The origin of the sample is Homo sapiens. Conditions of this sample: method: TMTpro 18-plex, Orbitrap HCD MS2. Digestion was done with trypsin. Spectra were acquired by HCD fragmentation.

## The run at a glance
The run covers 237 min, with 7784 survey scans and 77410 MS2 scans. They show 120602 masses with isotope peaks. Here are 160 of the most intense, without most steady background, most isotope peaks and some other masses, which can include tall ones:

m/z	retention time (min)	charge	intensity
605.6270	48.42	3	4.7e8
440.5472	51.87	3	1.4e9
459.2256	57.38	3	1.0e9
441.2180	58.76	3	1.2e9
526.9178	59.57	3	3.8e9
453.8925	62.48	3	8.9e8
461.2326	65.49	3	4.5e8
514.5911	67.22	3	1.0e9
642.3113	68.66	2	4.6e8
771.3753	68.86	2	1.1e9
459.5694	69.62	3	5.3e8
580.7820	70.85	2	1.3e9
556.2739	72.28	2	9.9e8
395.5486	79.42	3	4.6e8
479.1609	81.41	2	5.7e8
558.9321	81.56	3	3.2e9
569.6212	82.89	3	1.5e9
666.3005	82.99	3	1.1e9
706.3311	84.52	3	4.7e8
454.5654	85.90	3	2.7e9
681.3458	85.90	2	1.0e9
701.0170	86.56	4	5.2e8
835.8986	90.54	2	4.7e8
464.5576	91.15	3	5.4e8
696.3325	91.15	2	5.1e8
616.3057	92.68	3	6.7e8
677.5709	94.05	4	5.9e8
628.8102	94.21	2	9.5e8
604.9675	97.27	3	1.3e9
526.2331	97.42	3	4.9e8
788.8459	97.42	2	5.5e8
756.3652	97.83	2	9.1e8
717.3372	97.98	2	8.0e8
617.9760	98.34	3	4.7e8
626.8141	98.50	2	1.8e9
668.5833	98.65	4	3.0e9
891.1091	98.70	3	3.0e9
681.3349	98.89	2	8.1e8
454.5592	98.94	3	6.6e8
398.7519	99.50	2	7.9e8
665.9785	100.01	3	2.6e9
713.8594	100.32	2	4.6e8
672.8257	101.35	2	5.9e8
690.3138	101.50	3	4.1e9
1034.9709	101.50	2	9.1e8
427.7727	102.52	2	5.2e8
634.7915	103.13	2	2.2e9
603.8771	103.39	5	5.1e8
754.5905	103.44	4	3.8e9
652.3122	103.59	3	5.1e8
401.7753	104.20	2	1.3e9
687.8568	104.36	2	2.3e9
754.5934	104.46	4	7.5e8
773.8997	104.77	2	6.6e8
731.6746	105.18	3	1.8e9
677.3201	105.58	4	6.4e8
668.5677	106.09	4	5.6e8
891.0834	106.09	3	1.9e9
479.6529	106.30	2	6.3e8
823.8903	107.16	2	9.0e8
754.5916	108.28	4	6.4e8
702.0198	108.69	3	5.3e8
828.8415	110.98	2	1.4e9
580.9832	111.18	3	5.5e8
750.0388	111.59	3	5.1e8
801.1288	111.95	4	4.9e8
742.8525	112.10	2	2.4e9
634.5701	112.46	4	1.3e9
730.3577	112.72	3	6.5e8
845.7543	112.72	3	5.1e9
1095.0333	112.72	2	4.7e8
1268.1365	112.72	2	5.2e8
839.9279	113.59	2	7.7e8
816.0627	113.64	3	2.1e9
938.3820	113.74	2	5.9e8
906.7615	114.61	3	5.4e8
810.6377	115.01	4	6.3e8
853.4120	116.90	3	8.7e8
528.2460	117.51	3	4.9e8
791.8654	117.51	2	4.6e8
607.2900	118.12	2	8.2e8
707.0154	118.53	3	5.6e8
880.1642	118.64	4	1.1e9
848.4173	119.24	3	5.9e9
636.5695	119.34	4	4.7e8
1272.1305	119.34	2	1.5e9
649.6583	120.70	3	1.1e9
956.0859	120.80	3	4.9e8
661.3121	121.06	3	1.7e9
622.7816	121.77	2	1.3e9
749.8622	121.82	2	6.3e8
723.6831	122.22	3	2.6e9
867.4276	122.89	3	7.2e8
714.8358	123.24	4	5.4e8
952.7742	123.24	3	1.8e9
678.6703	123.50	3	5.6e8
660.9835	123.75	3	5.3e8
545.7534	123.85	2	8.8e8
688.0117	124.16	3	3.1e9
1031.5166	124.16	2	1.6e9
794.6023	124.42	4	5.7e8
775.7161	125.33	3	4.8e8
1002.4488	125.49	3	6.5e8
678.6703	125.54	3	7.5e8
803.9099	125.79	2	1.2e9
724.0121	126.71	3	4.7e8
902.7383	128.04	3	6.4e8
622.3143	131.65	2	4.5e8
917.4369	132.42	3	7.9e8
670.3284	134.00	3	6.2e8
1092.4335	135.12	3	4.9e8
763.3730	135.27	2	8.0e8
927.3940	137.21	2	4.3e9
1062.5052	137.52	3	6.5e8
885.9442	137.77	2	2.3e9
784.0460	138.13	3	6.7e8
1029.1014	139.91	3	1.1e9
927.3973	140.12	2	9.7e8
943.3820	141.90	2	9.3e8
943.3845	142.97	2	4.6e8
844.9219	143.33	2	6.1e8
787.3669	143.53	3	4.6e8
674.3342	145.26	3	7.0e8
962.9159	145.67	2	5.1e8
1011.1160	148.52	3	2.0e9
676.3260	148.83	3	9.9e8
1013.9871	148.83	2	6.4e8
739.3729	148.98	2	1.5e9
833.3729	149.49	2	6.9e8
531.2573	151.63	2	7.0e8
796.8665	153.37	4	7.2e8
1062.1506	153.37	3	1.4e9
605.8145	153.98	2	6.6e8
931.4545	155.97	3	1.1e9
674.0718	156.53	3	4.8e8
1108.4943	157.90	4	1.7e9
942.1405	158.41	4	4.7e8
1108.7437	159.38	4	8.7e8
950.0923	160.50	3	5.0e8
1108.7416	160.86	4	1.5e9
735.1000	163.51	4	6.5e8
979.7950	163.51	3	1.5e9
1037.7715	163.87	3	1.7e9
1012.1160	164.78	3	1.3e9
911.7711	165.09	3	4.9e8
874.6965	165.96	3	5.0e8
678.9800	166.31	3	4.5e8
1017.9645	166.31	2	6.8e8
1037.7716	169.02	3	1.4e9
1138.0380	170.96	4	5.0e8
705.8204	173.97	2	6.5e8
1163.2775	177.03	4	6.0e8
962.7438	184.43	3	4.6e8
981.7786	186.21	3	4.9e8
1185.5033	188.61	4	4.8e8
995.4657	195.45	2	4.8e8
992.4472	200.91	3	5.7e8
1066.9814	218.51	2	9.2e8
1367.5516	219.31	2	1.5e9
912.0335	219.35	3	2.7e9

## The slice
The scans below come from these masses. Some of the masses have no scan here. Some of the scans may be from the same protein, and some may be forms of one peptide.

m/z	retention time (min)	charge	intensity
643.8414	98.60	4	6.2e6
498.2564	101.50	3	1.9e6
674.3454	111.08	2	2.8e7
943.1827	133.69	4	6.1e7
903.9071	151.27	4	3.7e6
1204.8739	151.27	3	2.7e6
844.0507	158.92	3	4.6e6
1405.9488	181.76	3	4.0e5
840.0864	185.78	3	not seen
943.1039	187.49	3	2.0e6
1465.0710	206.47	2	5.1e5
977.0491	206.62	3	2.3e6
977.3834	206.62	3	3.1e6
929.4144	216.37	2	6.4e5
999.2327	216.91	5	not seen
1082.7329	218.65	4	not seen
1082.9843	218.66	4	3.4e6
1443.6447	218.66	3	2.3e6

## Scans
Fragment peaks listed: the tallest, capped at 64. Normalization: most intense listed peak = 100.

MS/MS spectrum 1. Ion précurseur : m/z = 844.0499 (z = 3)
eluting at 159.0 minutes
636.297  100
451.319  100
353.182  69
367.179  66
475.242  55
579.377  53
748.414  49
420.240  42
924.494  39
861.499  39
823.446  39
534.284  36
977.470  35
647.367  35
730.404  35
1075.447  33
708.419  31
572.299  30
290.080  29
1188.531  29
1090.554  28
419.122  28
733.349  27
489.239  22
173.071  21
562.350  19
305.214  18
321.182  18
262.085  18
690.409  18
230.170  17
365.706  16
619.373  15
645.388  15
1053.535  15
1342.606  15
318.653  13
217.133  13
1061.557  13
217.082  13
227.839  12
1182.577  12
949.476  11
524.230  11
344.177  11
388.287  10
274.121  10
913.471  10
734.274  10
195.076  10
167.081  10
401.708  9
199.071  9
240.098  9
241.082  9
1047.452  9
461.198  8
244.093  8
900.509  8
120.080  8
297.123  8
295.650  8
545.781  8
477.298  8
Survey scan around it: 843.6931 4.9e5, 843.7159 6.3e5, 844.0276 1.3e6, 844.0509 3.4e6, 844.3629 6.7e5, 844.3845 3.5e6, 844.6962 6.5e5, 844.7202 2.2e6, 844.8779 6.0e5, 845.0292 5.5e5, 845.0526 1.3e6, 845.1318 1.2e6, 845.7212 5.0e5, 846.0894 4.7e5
First choice: (tmtpro)-DM(ox)S(ph)PPFIC(cam)EETDEQK(tmtpro) [very high]
Source protein: EH domain-binding protein 1 (EHBP1, Q8NDI1)
Annotation: immonium F = 120.080, int. TD-H2O = 199.071, int. TD = 217.082, int. C(cam)E-CO = 262.085, int. IC(cam) = 274.121, int. C(cam)E = 290.080, tag ion = 305.214, int. C(cam)EE = 419.122, b1 = 420.240, y1 = 451.319, y2-NH3 = 562.350, y2 = 579.377, b3-H3PO4 = 636.297, y3-H2O = 690.409, y3 = 708.419, b4-H3PO4 = 733.349, b3 = 734.274, y4 = 823.446, y5 = 924.494, b6-H3PO4 = 977.470, a6 = 1047.452, y6 = 1053.535, b6 = 1075.447, b7-H3PO4 = 1090.554, y7 = 1182.577, b7 = 1188.531, y8 = 1342.606

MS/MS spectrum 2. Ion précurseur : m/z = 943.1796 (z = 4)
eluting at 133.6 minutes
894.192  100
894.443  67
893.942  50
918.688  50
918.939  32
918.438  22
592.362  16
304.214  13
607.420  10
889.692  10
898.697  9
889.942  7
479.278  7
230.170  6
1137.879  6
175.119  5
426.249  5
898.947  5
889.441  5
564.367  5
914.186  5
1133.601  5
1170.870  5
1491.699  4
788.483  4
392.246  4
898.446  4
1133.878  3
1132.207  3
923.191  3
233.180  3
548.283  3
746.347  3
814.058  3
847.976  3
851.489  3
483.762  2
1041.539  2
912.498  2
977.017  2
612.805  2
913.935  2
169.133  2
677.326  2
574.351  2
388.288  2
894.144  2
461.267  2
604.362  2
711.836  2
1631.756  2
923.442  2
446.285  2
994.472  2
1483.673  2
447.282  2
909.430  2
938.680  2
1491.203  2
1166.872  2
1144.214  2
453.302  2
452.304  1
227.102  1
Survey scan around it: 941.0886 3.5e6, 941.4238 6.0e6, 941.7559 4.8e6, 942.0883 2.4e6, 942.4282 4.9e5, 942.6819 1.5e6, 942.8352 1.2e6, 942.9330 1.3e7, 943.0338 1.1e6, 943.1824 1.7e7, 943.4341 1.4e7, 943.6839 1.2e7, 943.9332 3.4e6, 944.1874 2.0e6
First choice: (tmtpro)-SSLPVTEDEK(tmtpro)EEES(ph)S(ph)EEEDEDK(tmtpro)R at M+1 [very high]
Source protein: AT-rich interactive domain-containing protein 4A (ARID4A, P29374)
Annotation: y1 = 175.119, y2^2+ = 304.214, b1 = 392.246, y4^2+ = 426.249, b2-H2O = 461.267, b2 = 479.278, y5^2+ = 483.762, y6^2+ = 548.283, a3 = 564.367, b3-H2O = 574.351, b3 = 592.362, y2 = 607.420, y7^2+ = 612.805, y8^2+ = 677.326, y9-H3PO4^2+ = 711.836, b5 = 788.483, b10^2+ = 847.976, y4 = 851.489, b11^2+ = 912.498, precursor-H3PO4^4+ = 918.438, precursor-H3PO4^4+ iso1 = 918.688, precursor-H3PO4^4+ iso2 = 918.939, precursor-NH3^4+ = 938.680, b12^2+ = 977.017, b13^2+ = 1041.539, b8 = 1133.601

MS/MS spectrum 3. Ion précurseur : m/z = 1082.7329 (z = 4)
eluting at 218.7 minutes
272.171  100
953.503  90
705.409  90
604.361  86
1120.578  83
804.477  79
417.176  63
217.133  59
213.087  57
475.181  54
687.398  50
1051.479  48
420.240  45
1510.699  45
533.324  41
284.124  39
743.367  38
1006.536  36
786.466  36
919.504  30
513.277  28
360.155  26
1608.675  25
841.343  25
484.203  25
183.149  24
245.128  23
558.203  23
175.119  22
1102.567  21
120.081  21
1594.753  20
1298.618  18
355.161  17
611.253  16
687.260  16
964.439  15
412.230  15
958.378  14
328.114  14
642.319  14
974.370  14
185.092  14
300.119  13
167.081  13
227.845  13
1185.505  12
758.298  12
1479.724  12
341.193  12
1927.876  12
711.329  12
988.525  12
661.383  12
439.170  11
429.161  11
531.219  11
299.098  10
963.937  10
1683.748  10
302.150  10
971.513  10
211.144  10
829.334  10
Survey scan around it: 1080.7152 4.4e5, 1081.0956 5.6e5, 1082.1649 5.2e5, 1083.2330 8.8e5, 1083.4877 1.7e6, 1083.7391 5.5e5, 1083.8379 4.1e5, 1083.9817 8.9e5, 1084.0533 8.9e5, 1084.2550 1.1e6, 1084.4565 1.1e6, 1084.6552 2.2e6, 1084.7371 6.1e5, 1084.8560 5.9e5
First choice: (tmtpro)-DLATVNSNPFDDPDAAELNPFGDPDSEEPITETAS(ph)PR [high]
Source protein: EH domain-binding protein 1 (EHBP1, Q8NDI1)
Annotation: immonium F = 120.081, y1 = 175.119, int. PI-CO = 183.149, int. DP-CO = 185.092, int. PI = 211.144, int. DP = 213.087, int. PF-CO = 217.133, int. PF = 245.128, y2 = 272.171, int. PDA = 284.124, int. PDS = 300.119, int. PFG = 302.150, int. DDP = 328.114, y3-H3PO4 = 341.193, int. PDAA = 355.161, int. PFD = 360.155, y4-H3PO4 = 412.230, int. PFGD = 417.176, b1 = 420.240, int. PDSE = 429.161, y3 = 439.170, int. PFDD = 475.181, int. PDAAE = 484.203, y5-H3PO4 = 513.277, b2 = 533.324, int. PDSEE = 558.203, b3 = 604.361, y5 = 611.253, y6-H3PO4 = 642.319, int. PFDDPD = 687.260, b4-H2O = 687.398, b4 = 705.409, y7-H3PO4 = 743.367, b5-H2O = 786.466, b5 = 804.477, y7 = 841.343, y9-H3PO4 = 953.503, y18-H3PO4^2+ = 963.937, y18-H3PO4^2+ iso1 = 964.439, b7-NH3 = 988.525, y9 = 1051.479, b8-NH3 = 1102.567, y12-H3PO4 = 1298.618, y14-H3PO4 = 1510.699, y14 = 1608.675

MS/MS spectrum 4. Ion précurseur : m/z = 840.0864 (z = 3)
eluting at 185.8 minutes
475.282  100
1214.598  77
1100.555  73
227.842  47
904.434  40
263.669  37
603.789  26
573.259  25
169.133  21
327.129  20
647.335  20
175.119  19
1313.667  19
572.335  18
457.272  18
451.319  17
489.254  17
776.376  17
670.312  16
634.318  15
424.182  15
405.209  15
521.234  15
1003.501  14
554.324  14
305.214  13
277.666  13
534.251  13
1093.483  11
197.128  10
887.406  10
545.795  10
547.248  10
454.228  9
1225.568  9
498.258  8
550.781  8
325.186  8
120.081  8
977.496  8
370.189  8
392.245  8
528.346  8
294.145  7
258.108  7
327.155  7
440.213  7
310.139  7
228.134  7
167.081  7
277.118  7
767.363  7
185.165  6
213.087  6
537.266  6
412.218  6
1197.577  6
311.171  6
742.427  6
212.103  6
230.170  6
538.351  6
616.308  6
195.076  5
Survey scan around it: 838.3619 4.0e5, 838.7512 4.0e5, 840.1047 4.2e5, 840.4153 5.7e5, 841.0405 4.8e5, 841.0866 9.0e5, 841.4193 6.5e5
First choice: (tmtpro)-ST(ph)PPPNNLVNPVQELETER [high]
Source protein: EH domain-binding protein 1 (EHBP1, Q8NDI1)
Annotation: int. PV-CO = 169.133, y1 = 175.119, int. PV = 197.128, int. PN = 212.103, int. NL = 228.134, int. QE = 258.108, tag ion = 305.214, int. VNP = 311.171, int. PVQ = 325.186, b1 = 392.245, y3 = 405.209, int. PVQE = 454.228, b2-H3PO4 = 475.282, y4 = 534.251, y9^2+ = 550.781, b3-H3PO4 = 572.335, b2 = 573.259, y5 = 647.335, b3 = 670.312, b4 = 767.363, y6 = 776.376, y7-NH3 = 887.406, y7 = 904.434, y8 = 1003.501, y9 = 1100.555, y10-NH3 = 1197.577, y10 = 1214.598, y11 = 1313.667

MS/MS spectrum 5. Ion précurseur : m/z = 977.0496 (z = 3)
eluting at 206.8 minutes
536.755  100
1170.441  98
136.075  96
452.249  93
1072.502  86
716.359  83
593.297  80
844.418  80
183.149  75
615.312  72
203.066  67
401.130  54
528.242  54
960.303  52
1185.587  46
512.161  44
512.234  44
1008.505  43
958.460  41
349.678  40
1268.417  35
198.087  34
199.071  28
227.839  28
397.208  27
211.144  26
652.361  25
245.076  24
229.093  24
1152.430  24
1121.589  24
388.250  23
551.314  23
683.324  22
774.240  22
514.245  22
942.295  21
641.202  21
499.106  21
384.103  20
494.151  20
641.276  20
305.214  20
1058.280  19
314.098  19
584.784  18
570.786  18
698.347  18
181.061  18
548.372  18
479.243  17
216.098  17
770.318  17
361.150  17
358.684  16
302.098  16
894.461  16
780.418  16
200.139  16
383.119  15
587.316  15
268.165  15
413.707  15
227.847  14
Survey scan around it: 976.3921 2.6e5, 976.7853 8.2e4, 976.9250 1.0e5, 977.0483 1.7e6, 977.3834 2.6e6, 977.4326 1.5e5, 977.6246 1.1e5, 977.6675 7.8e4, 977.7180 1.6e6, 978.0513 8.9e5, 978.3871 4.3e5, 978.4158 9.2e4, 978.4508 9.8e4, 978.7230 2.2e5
First choice: (tmtpro)-M(ox)YTQNNIQSYPIGEDEES(ph)ES(ph)D [high]
Source protein: Synaptic vesicular amine transporter (SLC18A2, Q05940)
Annotation: immonium Y = 136.075, y2-H3PO4 = 203.066, int. PIG = 268.165, int. GED = 302.098, tag ion = 305.214, int. PIGE = 397.208, b1 = 452.249, y4-H3PO4 = 499.106, int. PIGED = 512.234, b2-CH4SO = 551.314, a2 = 587.316, b2 = 615.312, int. PIGEDE = 641.276, b3-CH4SO = 652.361, b3-H2O = 698.347, b3 = 716.359, b4-CH4SO = 780.418, b4 = 844.418, b5-CH4SO = 894.461, b5 = 958.460, b6-CH4SO = 1008.505, y9-H3PO4 = 1058.280, b6 = 1072.502, b7-CH4SO = 1121.589, b7 = 1185.587, y11-H3PO4 = 1268.417

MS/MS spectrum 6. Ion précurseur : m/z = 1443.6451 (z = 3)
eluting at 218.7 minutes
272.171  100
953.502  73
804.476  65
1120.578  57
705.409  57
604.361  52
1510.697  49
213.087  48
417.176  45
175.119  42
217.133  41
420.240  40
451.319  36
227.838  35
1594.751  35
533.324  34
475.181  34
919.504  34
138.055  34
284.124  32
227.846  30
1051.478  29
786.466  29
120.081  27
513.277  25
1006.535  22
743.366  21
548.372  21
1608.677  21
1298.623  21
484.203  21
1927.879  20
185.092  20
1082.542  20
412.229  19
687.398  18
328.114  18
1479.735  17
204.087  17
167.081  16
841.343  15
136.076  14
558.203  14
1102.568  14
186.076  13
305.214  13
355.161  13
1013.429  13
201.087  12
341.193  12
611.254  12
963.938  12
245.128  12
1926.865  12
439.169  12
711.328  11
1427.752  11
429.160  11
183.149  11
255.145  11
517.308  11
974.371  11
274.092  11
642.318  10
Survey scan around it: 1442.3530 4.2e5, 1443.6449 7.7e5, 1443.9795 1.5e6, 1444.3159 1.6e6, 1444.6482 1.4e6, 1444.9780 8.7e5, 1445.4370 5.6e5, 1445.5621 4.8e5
Compared with scan 3, the neutral mass is about 1.01 Da heavier. Shared peaks include scan 3's b5, y1, y2, y3, y5, y7, y9 and y14.
First choice: (tmtpro)-DLATVN(deam)SNPFDDPDAAELNPFGDPDSEEPITETAS(ph)PR [high]
Source protein: EH domain-binding protein 1 (EHBP1, Q8NDI1)
Annotation: immonium F = 120.081, y1 = 175.119, int. DP-CO = 185.092, int. AE = 201.087, int. DP = 213.087, int. PF-CO = 217.133, int. PF = 245.128, y2-NH3 = 255.145, y2 = 272.171, int. PDA = 284.124, tag ion = 305.214, int. DDP = 328.114, y3-H3PO4 = 341.193, int. PDAA = 355.161, y4-H3PO4 = 412.229, int. PFGD = 417.176, b1 = 420.240, int. PDSE = 429.160, y3 = 439.169, int. PFDD = 475.181, int. PDAAE = 484.203, y5-H3PO4 = 513.277, b2 = 533.324, int. PDSEE = 558.203, b3 = 604.361, y5 = 611.254, y6-H3PO4 = 642.318, b4-H2O = 687.398, b4 = 705.409, y7-H3PO4 = 743.366, b5-H2O = 786.466, b5 = 804.476, y7 = 841.343, b6 = 919.504, y9-H3PO4 = 953.502, y18-H3PO4^2+ = 963.938, b7 = 1006.535, y9 = 1051.478, y10-H3PO4 = 1082.542, b8-H2O = 1102.568, b8 = 1120.578, y12-H3PO4 = 1298.623, b11 = 1479.735, y14-H3PO4 = 1510.697, b12 = 1594.751, y14 = 1608.677, y18-H3PO4 = 1926.865, y18-H3PO4 iso1 = 1927.879

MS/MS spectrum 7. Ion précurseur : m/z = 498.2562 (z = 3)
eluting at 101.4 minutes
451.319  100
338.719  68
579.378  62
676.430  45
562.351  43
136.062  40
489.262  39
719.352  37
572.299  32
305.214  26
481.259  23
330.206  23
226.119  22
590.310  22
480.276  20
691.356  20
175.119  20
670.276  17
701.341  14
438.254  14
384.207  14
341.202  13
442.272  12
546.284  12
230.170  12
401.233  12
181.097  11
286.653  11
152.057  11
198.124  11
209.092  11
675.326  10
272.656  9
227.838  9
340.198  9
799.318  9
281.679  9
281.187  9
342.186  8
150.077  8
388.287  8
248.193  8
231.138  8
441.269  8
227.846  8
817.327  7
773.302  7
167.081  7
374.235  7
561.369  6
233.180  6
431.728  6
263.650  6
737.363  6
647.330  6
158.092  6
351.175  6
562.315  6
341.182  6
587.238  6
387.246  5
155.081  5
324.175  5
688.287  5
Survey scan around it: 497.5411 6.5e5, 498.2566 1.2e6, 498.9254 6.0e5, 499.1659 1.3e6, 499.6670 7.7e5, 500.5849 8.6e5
First choice: (tmtpro)-S(ph)DTEPQK(tmtpro) [high]
Source protein: EH domain-binding protein 1 (EHBP1, Q8NDI1)
Annotation: int. PQ-CO = 198.124, int. PQ = 226.119, y2-NH3^2+ = 281.679, tag ion = 305.214, y3-NH3^2+ = 330.206, y3^2+ = 338.719, y1 = 451.319, b2-H3PO4 = 489.262, y2-H2O = 561.369, y2-NH3 = 562.351, y2 = 579.378, b2 = 587.238, b3-H3PO4 = 590.310, b3-H2O = 670.276, y3 = 676.430, b3 = 688.287, b4-H3PO4 = 719.352, b4-H2O = 799.318, b4 = 817.327

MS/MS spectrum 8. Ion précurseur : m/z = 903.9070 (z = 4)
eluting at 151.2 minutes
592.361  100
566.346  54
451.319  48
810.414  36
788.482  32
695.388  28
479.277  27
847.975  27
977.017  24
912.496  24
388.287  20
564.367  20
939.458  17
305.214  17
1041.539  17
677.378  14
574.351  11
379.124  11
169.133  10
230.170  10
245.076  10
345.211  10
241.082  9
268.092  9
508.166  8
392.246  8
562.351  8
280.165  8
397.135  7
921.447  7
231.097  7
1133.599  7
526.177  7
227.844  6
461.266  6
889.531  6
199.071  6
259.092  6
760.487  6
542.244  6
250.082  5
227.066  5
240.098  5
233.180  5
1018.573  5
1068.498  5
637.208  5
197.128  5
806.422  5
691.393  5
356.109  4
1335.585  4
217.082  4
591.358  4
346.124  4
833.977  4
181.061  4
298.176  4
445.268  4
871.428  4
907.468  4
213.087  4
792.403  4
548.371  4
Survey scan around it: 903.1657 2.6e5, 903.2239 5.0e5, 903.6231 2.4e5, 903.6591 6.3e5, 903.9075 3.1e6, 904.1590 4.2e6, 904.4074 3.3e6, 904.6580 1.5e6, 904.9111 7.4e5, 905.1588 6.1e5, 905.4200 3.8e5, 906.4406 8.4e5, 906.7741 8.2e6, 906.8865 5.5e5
First choice: (tmtpro)-SSLPVTEDEK(tmtpro)EEES(ph)S(ph)EEEDEDK(tmtpro) [very high]
Source protein: AT-rich interactive domain-containing protein 4A (ARID4A, P29374)
Annotation: int. PV-CO = 169.133, int. PV = 197.128, int. TE-H2O = 213.087, int. ED-CO = 217.082, int. ED-H2O = 227.066, int. TE = 231.097, int. EE-H2O = 241.082, int. ED = 245.076, int. EE = 259.092, int. SLP-H2O = 280.165, int. SLP = 298.176, tag ion = 305.214, int. TED = 346.124, b1 = 392.246, y1 = 451.319, b2-H2O = 461.266, b2 = 479.277, int. PVTED = 542.244, int. EK(tmtpro) = 562.351, a3 = 564.367, y2 = 566.346, b3-H2O = 574.351, b3 = 592.361, y3-H2O = 677.378, int. EK(tmtpro)E = 691.393, y3 = 695.388, a5 = 760.487, b5 = 788.482, y4-H2O = 792.403, int. EDEK(tmtpro) = 806.422, y4 = 810.414, b10^2+ = 847.975, b6 = 889.531, b11^2+ = 912.496, y5-H2O = 921.447, y5 = 939.458, b12^2+ = 977.017, b7 = 1018.573, b13^2+ = 1041.539, y6 = 1068.498, b8 = 1133.599

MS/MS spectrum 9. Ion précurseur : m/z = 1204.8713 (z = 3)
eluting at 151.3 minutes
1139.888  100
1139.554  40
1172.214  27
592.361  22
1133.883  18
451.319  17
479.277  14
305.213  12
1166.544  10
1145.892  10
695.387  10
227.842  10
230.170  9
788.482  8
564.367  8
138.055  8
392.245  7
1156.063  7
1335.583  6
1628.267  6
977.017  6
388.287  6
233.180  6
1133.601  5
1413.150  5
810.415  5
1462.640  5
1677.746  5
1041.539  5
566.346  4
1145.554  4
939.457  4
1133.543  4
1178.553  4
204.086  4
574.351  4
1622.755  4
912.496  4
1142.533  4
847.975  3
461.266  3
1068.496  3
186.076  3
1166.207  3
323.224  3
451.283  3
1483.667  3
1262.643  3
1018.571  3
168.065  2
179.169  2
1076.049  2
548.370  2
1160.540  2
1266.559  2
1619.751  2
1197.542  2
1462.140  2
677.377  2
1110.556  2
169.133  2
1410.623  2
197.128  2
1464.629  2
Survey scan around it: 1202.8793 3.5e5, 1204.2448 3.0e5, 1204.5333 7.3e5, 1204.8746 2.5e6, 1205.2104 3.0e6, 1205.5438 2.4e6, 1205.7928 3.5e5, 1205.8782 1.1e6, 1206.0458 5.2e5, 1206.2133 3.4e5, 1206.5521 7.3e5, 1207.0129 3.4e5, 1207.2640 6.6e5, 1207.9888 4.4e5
Same neutral mass as scan 8, at another charge and at about the same time. Shared peaks include scan 8's b12^2+, b13^2+, y1, y2, y3, y4, y5 and y6.
First choice: (tmtpro)-SSLPVTEDEK(tmtpro)EEES(ph)S(ph)EEEDEDK(tmtpro) [very high]
Source protein: AT-rich interactive domain-containing protein 4A (ARID4A, P29374)
Annotation: tag ion = 305.213, b1 = 392.245, a2 = 451.283, y1 = 451.319, b2-H2O = 461.266, b2 = 479.277, a3 = 564.367, y2 = 566.346, b3-H2O = 574.351, b3 = 592.361, y3-H2O = 677.377, y3 = 695.387, b5 = 788.482, y4 = 810.415, b10^2+ = 847.975, b11^2+ = 912.496, y5 = 939.457, b12^2+ = 977.017, b7 = 1018.571, b13^2+ = 1041.539, y6 = 1068.496, b14-H3PO4^2+ = 1076.049, b8 = 1133.601, precursor-H3PO4^3+ = 1172.214, y7 = 1197.542, b9 = 1262.643, y8-H3PO4 = 1266.559, b19-H3PO4^2+ = 1410.623, y19-H3PO4^2+ = 1462.140, y19-H3PO4^2+ iso1 = 1462.640

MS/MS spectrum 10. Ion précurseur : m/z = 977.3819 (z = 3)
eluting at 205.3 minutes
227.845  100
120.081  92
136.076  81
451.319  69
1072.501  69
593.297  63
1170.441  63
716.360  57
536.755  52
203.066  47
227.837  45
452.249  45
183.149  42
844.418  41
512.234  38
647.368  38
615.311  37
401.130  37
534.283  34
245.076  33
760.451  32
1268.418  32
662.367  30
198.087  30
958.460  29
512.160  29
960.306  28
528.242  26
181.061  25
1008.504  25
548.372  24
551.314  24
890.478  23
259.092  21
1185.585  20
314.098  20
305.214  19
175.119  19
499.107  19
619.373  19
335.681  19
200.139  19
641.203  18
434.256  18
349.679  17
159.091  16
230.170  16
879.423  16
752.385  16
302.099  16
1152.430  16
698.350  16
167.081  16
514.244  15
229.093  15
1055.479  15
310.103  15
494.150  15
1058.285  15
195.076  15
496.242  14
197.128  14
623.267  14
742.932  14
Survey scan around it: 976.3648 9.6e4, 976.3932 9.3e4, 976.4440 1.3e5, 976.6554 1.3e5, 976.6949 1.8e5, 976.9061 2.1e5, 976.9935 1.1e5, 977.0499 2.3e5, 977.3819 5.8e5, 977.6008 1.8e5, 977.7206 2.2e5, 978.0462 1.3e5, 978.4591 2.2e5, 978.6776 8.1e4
First choice: (tmtpro)-M(ox)YTQNNIQSYPIGEDEES(ph)ES(ph)D at M+1 [high]
Source protein: Synaptic vesicular amine transporter (SLC18A2, Q05940)
Annotation: immonium Y = 136.076, y2-H3PO4 = 203.066, int. GED = 302.099, tag ion = 305.214, b1 = 452.249, y4-H3PO4 = 499.107, int. PIGED = 512.234, b2-CH4SO = 551.314, b2 = 615.311, b3-H2O = 698.350, b3 = 716.360, b4 = 844.418, b5 = 958.460, b6-CH4SO = 1008.504, b6-NH3 = 1055.479, y9-H3PO4 = 1058.285, b6 = 1072.501, b7 = 1185.585, y11-H3PO4 = 1268.418

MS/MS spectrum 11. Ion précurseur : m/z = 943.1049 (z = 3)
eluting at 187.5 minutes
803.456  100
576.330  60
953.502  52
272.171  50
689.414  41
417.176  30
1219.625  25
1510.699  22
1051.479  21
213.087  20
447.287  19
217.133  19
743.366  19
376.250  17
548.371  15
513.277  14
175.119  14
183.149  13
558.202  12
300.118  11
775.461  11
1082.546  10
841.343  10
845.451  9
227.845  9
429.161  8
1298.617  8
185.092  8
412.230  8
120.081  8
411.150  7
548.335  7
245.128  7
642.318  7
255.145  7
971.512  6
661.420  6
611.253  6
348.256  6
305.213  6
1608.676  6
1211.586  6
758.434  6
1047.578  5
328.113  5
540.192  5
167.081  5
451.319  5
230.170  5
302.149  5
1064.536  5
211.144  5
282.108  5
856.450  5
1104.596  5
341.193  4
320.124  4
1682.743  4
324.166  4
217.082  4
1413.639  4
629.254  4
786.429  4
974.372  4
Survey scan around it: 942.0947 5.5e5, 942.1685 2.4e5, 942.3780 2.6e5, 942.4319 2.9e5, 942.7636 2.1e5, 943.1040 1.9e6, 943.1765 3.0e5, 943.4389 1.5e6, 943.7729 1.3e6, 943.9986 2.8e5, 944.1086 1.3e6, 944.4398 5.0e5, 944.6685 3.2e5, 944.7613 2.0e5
Against scan 3, the neutral mass is about 1500.61 Da lighter. Shared peaks include that scan's y1, y2, y5, y7, y9 and y14.
First choice: (tmtpro)-AAELNPFGDPDSEEPITETAS(ph)PR [very high]
Source protein: EH domain-binding protein 1 (EHBP1, Q8NDI1)
Annotation: immonium F = 120.081, y1 = 175.119, int. PI-CO = 183.149, int. DP-CO = 185.092, int. PI = 211.144, int. DP = 213.087, int. SE = 217.082, int. PF-CO = 217.133, int. PF = 245.128, y2-NH3 = 255.145, y2 = 272.171, int. PDS-H2O = 282.108, int. PDS = 300.118, int. PFG = 302.149, tag ion = 305.213, int. FGD = 320.124, int. DPD = 328.113, y3-H3PO4 = 341.193, a1 = 348.256, b1 = 376.250, y4-H3PO4 = 412.230, int. PFGD = 417.176, int. PDSE = 429.161, b2 = 447.287, y5-H3PO4 = 513.277, a3 = 548.335, int. PDSEE = 558.202, b3 = 576.330, y5 = 611.253, int. PFGDPD = 629.254, y6-H3PO4 = 642.318, a4 = 661.420, b4 = 689.414, y7-H3PO4 = 743.366, a5 = 775.461, b5-NH3 = 786.429, b5 = 803.456, y7 = 841.343, y8-H3PO4 = 856.450, y9-H3PO4 = 953.502, b7 = 1047.578, y9 = 1051.479, y10-H3PO4 = 1082.546, b8 = 1104.596, y11-H3PO4 = 1211.586, b9 = 1219.625, y12-H3PO4 = 1298.617, y13-H3PO4 = 1413.639, y14-H3PO4 = 1510.699, y14 = 1608.676, y16-H3PO4 = 1682.743

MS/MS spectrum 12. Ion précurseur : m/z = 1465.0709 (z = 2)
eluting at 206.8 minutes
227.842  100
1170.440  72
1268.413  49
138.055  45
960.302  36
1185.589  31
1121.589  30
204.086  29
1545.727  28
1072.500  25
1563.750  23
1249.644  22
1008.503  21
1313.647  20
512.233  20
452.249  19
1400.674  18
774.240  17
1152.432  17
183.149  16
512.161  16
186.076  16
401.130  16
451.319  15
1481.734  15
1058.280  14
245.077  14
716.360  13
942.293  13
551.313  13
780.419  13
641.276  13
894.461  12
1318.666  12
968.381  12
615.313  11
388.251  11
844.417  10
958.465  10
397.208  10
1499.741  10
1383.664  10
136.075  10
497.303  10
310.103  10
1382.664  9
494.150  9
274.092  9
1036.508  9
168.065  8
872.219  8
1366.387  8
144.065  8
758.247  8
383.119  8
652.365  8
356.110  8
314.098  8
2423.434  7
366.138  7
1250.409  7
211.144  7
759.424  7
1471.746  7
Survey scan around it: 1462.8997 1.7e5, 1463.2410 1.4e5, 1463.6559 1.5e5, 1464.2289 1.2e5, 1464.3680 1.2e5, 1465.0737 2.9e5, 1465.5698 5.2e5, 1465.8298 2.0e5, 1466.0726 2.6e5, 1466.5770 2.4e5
Same neutral mass as scan 5, in a different charge state and at about the same time. Recurring here: that scan's b1, b2, b3, b4, b5, b6 and b7.
First choice: (tmtpro)-M(ox)YTQNNIQSYPIGEDEES(ph)ES(ph)D [very high]
Source protein: Synaptic vesicular amine transporter (SLC18A2, Q05940)
Annotation: immonium Y = 136.075, int. PIGE = 397.208, b1 = 452.249, int. PIGED = 512.233, b2-CH4SO = 551.313, b2 = 615.313, int. PIGEDE = 641.276, b3-CH4SO = 652.365, b3 = 716.360, b4-CH4SO = 780.419, b4 = 844.417, y7-H3PO4 = 872.219, b5-CH4SO = 894.461, b5 = 958.465, b6-CH4SO = 1008.503, y9-H3PO4 = 1058.280, b6 = 1072.500, b7-CH4SO = 1121.589, b7 = 1185.589, b8-CH4SO = 1249.644, y11-H3PO4 = 1268.413, b8 = 1313.647, y11 = 1366.387, b9-H2O = 1382.664, b9-NH3 = 1383.664, b9 = 1400.674, b10-CH4SO = 1499.741, b10-H2O = 1545.727, b10 = 1563.750

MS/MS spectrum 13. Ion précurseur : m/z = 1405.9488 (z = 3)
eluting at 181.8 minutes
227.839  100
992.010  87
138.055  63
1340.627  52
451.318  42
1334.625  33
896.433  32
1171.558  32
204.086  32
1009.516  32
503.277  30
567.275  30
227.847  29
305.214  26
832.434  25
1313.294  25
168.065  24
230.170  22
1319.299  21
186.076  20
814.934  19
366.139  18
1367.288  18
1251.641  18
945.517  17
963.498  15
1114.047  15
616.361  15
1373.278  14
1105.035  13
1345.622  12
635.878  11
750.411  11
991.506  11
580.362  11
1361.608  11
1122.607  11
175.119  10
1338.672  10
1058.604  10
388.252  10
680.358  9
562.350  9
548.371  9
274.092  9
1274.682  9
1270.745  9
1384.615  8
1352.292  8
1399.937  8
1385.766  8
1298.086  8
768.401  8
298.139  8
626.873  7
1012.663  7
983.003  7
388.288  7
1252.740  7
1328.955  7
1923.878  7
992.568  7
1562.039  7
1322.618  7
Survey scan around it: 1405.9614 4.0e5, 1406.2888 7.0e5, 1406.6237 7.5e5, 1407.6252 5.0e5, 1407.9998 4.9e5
First choice: (tmtpro)-M(ox)DISEILESS(ph)S(ph)SDDEDGPAEENDEEK(tmtpro)EK(tmtpro) [very low] / (tmtpro)-M(ox)DISEILESSS(ph)S(ph)DDEDGPAEENDEEK(tmtpro)EK(tmtpro) [very low] / (tmtpro)-M(ox)DISEILESS(ph)SS(ph)DDEDGPAEENDEEK(tmtpro)EK(tmtpro) [very low]
Localization is not certain.
Source protein: AT-rich interactive domain-containing protein 4A (ARID4A, P29374)
Annotation, assuming the first: int. PAE = 298.139, tag ion = 305.214, y1 = 451.318, b2-CH4SO = 503.277, y2-H2O = 562.350, b2 = 567.275, y2 = 580.362, b3-CH4SO = 616.361, y5-H2O^2+ = 626.873, y5^2+ = 635.878, b3 = 680.358, y7^2+ = 750.411, y8^2+ = 814.934, b5-CH4SO = 832.434, b5 = 896.433, b6-CH4SO = 945.517, y11^2+ = 963.498, y12-H2O^2+ = 983.003, b6-H2O = 991.506, y12^2+ = 992.010, b6 = 1009.516, y3 = 1012.663, b7-CH4SO = 1058.604, y14-H2O^2+ = 1105.035, y14^2+ = 1114.047, b7 = 1122.607, y15^2+ = 1171.558, b8 = 1251.641, y5-H2O = 1252.740, y5 = 1270.745, b9-CH4SO = 1274.682, b9 = 1338.672, precursor-H3PO4^3+ = 1373.278, precursor-CH4SO^3+ = 1384.615, y6 = 1385.766, precursor-H2O^3+ = 1399.937

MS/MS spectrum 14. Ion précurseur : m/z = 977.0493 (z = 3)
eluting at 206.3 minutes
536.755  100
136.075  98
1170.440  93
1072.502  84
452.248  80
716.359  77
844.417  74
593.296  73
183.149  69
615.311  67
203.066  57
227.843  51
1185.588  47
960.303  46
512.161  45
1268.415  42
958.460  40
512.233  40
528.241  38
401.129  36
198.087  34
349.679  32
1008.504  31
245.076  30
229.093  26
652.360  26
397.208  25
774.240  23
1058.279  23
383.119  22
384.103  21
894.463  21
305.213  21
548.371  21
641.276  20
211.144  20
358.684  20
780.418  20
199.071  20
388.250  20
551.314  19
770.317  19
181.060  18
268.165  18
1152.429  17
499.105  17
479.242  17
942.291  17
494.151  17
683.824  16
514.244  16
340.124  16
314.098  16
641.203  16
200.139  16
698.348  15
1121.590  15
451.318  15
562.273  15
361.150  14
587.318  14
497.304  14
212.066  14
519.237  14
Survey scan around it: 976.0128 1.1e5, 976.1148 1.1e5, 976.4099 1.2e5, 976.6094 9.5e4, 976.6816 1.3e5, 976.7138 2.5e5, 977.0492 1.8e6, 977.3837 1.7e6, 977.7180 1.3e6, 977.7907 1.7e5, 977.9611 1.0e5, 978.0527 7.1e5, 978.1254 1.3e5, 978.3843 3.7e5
Same precursor as scan 5. Shared peaks include scan 5's b1, b2, b3, b4, b5, b6 and b7.
First choice: (tmtpro)-M(ox)YTQNNIQSYPIGEDEES(ph)ES(ph)D [very high]
Source protein: Synaptic vesicular amine transporter (SLC18A2, Q05940)
Annotation: immonium Y = 136.075, y2-H3PO4 = 203.066, int. PIG = 268.165, tag ion = 305.213, int. PIGE = 397.208, b1 = 452.248, y4-H3PO4 = 499.105, int. PIGED = 512.233, b2-CH4SO = 551.314, a2 = 587.318, b2 = 615.311, int. PIGEDE = 641.276, b3-CH4SO = 652.360, b3-H2O = 698.348, b3 = 716.359, b4-CH4SO = 780.418, b4 = 844.417, b5-CH4SO = 894.463, b5 = 958.460, b6-CH4SO = 1008.504, y9-H3PO4 = 1058.279, b6 = 1072.502, b7-CH4SO = 1121.590, b7 = 1185.588, y11-H3PO4 = 1268.415

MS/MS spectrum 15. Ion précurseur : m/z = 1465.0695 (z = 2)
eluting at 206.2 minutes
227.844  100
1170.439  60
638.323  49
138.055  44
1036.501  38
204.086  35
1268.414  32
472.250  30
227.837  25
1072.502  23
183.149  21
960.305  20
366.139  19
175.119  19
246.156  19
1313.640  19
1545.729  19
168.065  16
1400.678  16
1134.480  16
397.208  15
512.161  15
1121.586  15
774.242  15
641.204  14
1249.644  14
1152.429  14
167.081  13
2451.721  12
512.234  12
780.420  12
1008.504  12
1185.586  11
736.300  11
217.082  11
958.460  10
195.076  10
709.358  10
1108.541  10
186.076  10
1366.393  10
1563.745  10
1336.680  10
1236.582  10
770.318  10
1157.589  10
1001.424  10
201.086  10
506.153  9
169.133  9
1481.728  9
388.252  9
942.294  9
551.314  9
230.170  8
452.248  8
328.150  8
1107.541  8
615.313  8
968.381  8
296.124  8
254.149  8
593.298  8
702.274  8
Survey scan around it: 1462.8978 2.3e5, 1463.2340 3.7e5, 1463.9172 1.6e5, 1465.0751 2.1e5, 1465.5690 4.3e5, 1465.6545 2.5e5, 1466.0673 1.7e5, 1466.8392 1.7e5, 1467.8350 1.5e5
Same neutral mass as scan 14, at another charge and at about the same time. Recurring here: that scan's b1, b2, b5, b6 and b7.
First choice: (tmtpro)-M(ox)YTQNNIQSYPIGEDEES(ph)ES(ph)D [high]
Source protein: Synaptic vesicular amine transporter (SLC18A2, Q05940)
Annotation: b1 = 452.248, b2-CH4SO = 551.314, b2 = 615.313, b4-CH4SO = 780.420, b5 = 958.460, b6-CH4SO = 1008.504, b6 = 1072.502, b7-CH4SO = 1121.586, a7 = 1157.589, b7 = 1185.586, b8-CH4SO = 1249.644, y11-H3PO4 = 1268.414, b8 = 1313.640, b9-CH4SO = 1336.680, y11 = 1366.393, b9 = 1400.678, b10-H2O = 1545.729, b10 = 1563.745

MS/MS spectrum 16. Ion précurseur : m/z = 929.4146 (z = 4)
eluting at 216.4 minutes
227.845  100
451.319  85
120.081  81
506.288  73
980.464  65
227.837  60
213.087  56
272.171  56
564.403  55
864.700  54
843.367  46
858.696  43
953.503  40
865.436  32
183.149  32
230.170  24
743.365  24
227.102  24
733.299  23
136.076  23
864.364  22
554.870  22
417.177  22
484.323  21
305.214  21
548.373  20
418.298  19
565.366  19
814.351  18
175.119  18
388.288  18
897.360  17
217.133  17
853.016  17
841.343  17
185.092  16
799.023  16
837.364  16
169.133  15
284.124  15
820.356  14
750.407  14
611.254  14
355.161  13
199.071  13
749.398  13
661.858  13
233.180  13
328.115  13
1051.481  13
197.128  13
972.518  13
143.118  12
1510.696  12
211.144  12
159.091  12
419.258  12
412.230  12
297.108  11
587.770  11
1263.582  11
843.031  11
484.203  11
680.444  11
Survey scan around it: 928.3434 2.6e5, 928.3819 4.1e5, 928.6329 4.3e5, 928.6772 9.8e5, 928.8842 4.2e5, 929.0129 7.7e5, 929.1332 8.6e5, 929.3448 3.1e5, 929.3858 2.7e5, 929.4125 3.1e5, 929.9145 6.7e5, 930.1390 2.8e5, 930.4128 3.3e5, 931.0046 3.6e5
Against scan 3, this peptide measures about 613.27 Da lighter. The peaks in common include that scan's y1, y2, y5, y7 and y9.
First choice: (tmtpro)-SNPFDDPDAAELNPFGDPDSEEPITETAS(ph)PR [high]
Source protein: EH domain-binding protein 1 (EHBP1, Q8NDI1)
Annotation: immonium F = 120.081, y1 = 175.119, y2 = 272.171, int. PDA = 284.124, tag ion = 305.214, int. DDP = 328.115, int. PDAA = 355.161, y4-H3PO4 = 412.230, int. PFGD = 417.177, int. PDAAE = 484.203, b2 = 506.288, y5 = 611.254, y7-H3PO4 = 743.365, b4 = 750.407, y7 = 841.343, b5 = 865.436, y9-H3PO4 = 953.503, b6 = 980.464, y9 = 1051.481, b9 = 1263.582, y14-H3PO4 = 1510.696

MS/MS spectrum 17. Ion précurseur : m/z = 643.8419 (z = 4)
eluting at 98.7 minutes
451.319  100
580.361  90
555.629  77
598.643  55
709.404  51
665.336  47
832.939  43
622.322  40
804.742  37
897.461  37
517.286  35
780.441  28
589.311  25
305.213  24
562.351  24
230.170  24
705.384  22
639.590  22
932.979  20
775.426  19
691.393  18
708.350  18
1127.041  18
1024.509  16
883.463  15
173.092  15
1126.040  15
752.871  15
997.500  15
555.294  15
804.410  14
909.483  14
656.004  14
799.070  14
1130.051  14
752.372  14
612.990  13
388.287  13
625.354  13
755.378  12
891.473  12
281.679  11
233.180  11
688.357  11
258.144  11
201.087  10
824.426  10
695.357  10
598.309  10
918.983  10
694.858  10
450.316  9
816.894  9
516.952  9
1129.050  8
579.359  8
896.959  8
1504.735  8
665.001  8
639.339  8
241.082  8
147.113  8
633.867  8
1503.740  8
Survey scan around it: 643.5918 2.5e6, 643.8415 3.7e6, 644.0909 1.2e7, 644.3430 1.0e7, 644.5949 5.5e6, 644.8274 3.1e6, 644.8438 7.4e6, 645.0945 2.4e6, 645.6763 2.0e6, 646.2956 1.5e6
First choice: (tmtpro)-QK(tmtpro)S(ph)LM(ox)SLGNEAEEK(tmtpro) [low] / (tmtpro)-QK(tmtpro)SLM(ox)S(ph)LGNEAEEK(tmtpro) [low]
Localization is not certain.
Source protein: Zinc finger ZZ-type and EF-hand domain-containing protein 1 (ZZEF1, O43149)
Annotation, assuming the first: int. SLG = 258.144, y2-H2O^2+ = 281.679, tag ion = 305.213, y1 = 451.319, y2-H2O = 562.351, y2 = 580.361, precursor-H2O^4+ = 639.339, precursor-NH3^4+ = 639.590, y3-H2O = 691.393, y3 = 709.404, y4 = 780.441, y5-H2O = 891.473, b10^2+ = 896.959, y5 = 909.483

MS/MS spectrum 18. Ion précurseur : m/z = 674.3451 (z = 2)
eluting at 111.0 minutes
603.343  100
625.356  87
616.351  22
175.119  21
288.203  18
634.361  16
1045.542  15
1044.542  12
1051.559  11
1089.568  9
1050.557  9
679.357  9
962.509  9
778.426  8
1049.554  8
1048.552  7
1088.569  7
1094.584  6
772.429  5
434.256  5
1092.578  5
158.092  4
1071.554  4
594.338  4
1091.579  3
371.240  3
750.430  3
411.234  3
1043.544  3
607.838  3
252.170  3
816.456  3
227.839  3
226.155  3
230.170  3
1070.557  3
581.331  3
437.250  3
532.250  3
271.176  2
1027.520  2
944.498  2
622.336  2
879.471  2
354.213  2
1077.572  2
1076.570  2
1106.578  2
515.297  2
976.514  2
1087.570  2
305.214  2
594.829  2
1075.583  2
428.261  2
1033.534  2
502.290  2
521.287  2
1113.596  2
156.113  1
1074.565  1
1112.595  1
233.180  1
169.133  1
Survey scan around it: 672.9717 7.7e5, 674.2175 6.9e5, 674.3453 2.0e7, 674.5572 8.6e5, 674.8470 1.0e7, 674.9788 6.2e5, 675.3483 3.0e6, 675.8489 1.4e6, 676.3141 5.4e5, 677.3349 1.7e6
First choice: (tmtpro)-ESTGVTT(ph)LR [very high]
Source protein: Solute carrier family 53 member 1 (XPR1, Q9UBH6)
Annotation: y1-NH3 = 158.092, y1 = 175.119, y2-NH3 = 271.176, y2 = 288.203, tag ion = 305.214, y3-H3PO4 = 371.240, b1 = 434.256, b2 = 521.287, a3 = 594.338, b3 = 622.336, precursor-H3PO4^2+ = 625.356, b4 = 679.357, a5 = 750.430, b5 = 778.426, y8-H3PO4 = 816.456, b6 = 879.471, b7-H3PO4 = 962.509

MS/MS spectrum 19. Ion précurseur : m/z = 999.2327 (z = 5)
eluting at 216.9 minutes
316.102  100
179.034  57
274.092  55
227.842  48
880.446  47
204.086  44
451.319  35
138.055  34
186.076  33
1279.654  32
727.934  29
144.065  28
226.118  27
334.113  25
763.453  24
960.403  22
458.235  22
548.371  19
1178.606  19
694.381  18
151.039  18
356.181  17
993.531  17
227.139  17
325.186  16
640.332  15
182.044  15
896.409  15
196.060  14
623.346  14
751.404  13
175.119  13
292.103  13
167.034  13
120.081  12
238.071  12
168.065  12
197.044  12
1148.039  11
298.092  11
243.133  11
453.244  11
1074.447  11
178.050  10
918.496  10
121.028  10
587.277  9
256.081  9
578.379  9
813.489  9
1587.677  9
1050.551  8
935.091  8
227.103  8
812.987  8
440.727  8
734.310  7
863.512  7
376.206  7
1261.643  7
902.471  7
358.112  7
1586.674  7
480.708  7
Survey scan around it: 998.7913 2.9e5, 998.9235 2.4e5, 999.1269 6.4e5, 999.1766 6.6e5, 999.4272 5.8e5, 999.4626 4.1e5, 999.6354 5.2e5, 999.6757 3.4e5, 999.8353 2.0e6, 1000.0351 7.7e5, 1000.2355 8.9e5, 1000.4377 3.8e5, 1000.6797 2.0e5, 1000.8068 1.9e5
First choice: (tmtpro)-MDISEILES(ph)S(ph)S(ph)S(ph)DDEDGPAEENDEEK(tmtpro)EK(tmtpro)EAK(tmtpro) [low]
Source protein: AT-rich interactive domain-containing protein 4A (ARID4A, P29374), if the peptide is right
Annotation: y1 = 451.319, b4 = 751.404, b5 = 880.446, b6 = 993.531

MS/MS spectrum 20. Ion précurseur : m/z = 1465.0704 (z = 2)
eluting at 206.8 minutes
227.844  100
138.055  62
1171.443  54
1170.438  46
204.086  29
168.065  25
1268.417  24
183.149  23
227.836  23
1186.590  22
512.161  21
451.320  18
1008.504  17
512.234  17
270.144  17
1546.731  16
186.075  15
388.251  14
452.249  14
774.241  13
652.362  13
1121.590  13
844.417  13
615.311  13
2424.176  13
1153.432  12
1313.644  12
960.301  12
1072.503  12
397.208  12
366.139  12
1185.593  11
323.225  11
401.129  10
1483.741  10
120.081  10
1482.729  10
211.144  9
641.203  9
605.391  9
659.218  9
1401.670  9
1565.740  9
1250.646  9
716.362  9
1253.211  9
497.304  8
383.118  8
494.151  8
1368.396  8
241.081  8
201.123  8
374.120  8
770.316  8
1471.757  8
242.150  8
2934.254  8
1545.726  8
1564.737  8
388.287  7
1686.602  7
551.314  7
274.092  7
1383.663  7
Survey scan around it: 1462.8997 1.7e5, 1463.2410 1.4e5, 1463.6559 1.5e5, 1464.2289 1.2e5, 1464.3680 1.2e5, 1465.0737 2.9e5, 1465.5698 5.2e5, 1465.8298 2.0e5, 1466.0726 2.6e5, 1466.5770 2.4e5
The same neutral mass as scan 14, in a different charge state and at about the same time. Recurring here: that scan's b1, b2, b3, b4, b6 and b7.
First choice: (tmtpro)-M(ox)YTQNNIQSYPIGEDEES(ph)ES(ph)D [moderate] / (tmtpro)-M(ox)YTQNNIQS(ph)YPIGEDEESES(ph)D [very low] / (tmtpro)-M(ox)YTQNNIQS(ph)YPIGEDEES(ph)ESD [very low]
Localization is not certain.
Source protein: Synaptic vesicular amine transporter (SLC18A2, Q05940)
Annotation, assuming the first: b1 = 452.249, b2-CH4SO = 551.314, b2 = 615.311, b3-CH4SO = 652.362, b3 = 716.362, b4 = 844.417, b6-CH4SO = 1008.504, b6 = 1072.503, b7-CH4SO = 1121.590, b7 = 1185.593, y11-H3PO4 = 1268.417, b8 = 1313.644, b9-NH3 = 1383.663, b10-H2O = 1545.726

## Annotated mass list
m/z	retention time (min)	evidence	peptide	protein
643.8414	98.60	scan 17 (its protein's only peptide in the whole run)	(tmtpro)-QK(tmtpro)S(ph)LM(ox)SLGNEAEEK(tmtpro) (site uncertain)	ZZEF1 (rests on one peptide)
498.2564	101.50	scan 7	(tmtpro)-S(ph)DTEPQK(tmtpro)	EHBP1
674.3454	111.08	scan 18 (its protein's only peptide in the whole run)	(tmtpro)-ESTGVTT(ph)LR	XPR1 (rests on one peptide)
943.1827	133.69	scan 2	(tmtpro)-SSLPVTEDEK(tmtpro)EEES(ph)S(ph)EEEDEDK(tmtpro)R at M+1	ARID4A
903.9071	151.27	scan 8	(tmtpro)-SSLPVTEDEK(tmtpro)EEES(ph)S(ph)EEEDEDK(tmtpro)	ARID4A
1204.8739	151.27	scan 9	(tmtpro)-SSLPVTEDEK(tmtpro)EEES(ph)S(ph)EEEDEDK(tmtpro)	ARID4A
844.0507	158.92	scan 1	(tmtpro)-DM(ox)S(ph)PPFIC(cam)EETDEQK(tmtpro)	EHBP1
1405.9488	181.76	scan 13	(tmtpro)-M(ox)DISEILESS(ph)S(ph)SDDEDGPAEENDEEK(tmtpro)EK(tmtpro) (site uncertain)	ARID4A
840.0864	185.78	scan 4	(tmtpro)-ST(ph)PPPNNLVNPVQELETER	EHBP1
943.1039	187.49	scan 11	(tmtpro)-AAELNPFGDPDSEEPITETAS(ph)PR	EHBP1
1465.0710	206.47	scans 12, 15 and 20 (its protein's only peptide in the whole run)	(tmtpro)-M(ox)YTQNNIQSYPIGEDEES(ph)ES(ph)D	SLC18A2 (rests on one peptide)
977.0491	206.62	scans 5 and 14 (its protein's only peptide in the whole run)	(tmtpro)-M(ox)YTQNNIQSYPIGEDEES(ph)ES(ph)D	SLC18A2 (rests on one peptide)
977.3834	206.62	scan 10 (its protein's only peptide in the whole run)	(tmtpro)-M(ox)YTQNNIQSYPIGEDEES(ph)ES(ph)D at M+1	SLC18A2 (rests on one peptide)
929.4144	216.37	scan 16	(tmtpro)-SNPFDDPDAAELNPFGDPDSEEPITETAS(ph)PR	EHBP1
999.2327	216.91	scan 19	(tmtpro)-MDISEILES(ph)S(ph)S(ph)S(ph)DDEDGPAEENDEEK(tmtpro)EK(tmtpro)EAK(tmtpro) (only a guess)	ARID4A, if the peptide is right
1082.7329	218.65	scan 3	(tmtpro)-DLATVNSNPFDDPDAAELNPFGDPDSEEPITETAS(ph)PR	EHBP1
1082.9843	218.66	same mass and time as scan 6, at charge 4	(tmtpro)-DLATVN(deam)SNPFDDPDAAELNPFGDPDSEEPITETAS(ph)PR	EHBP1
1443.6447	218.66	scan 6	(tmtpro)-DLATVN(deam)SNPFDDPDAAELNPFGDPDSEEPITETAS(ph)PR	EHBP1

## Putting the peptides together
- Scans 1, 3, 4, 6, 7, 11 and 16: 6 peptides of EH domain-binding protein 1 (EHBP1, Q8NDI1). These scans cover residues 261-297, 377-395, 649-655 and 708-722 of its 1231 residues.
- Scans 2, 8, 9 and 13: 3 peptides of AT-rich interactive domain-containing protein 4A (ARID4A, P29374). These scans cover residues 146-168 and 266-293 of its 1257 residues. Scan 19 may belong here too.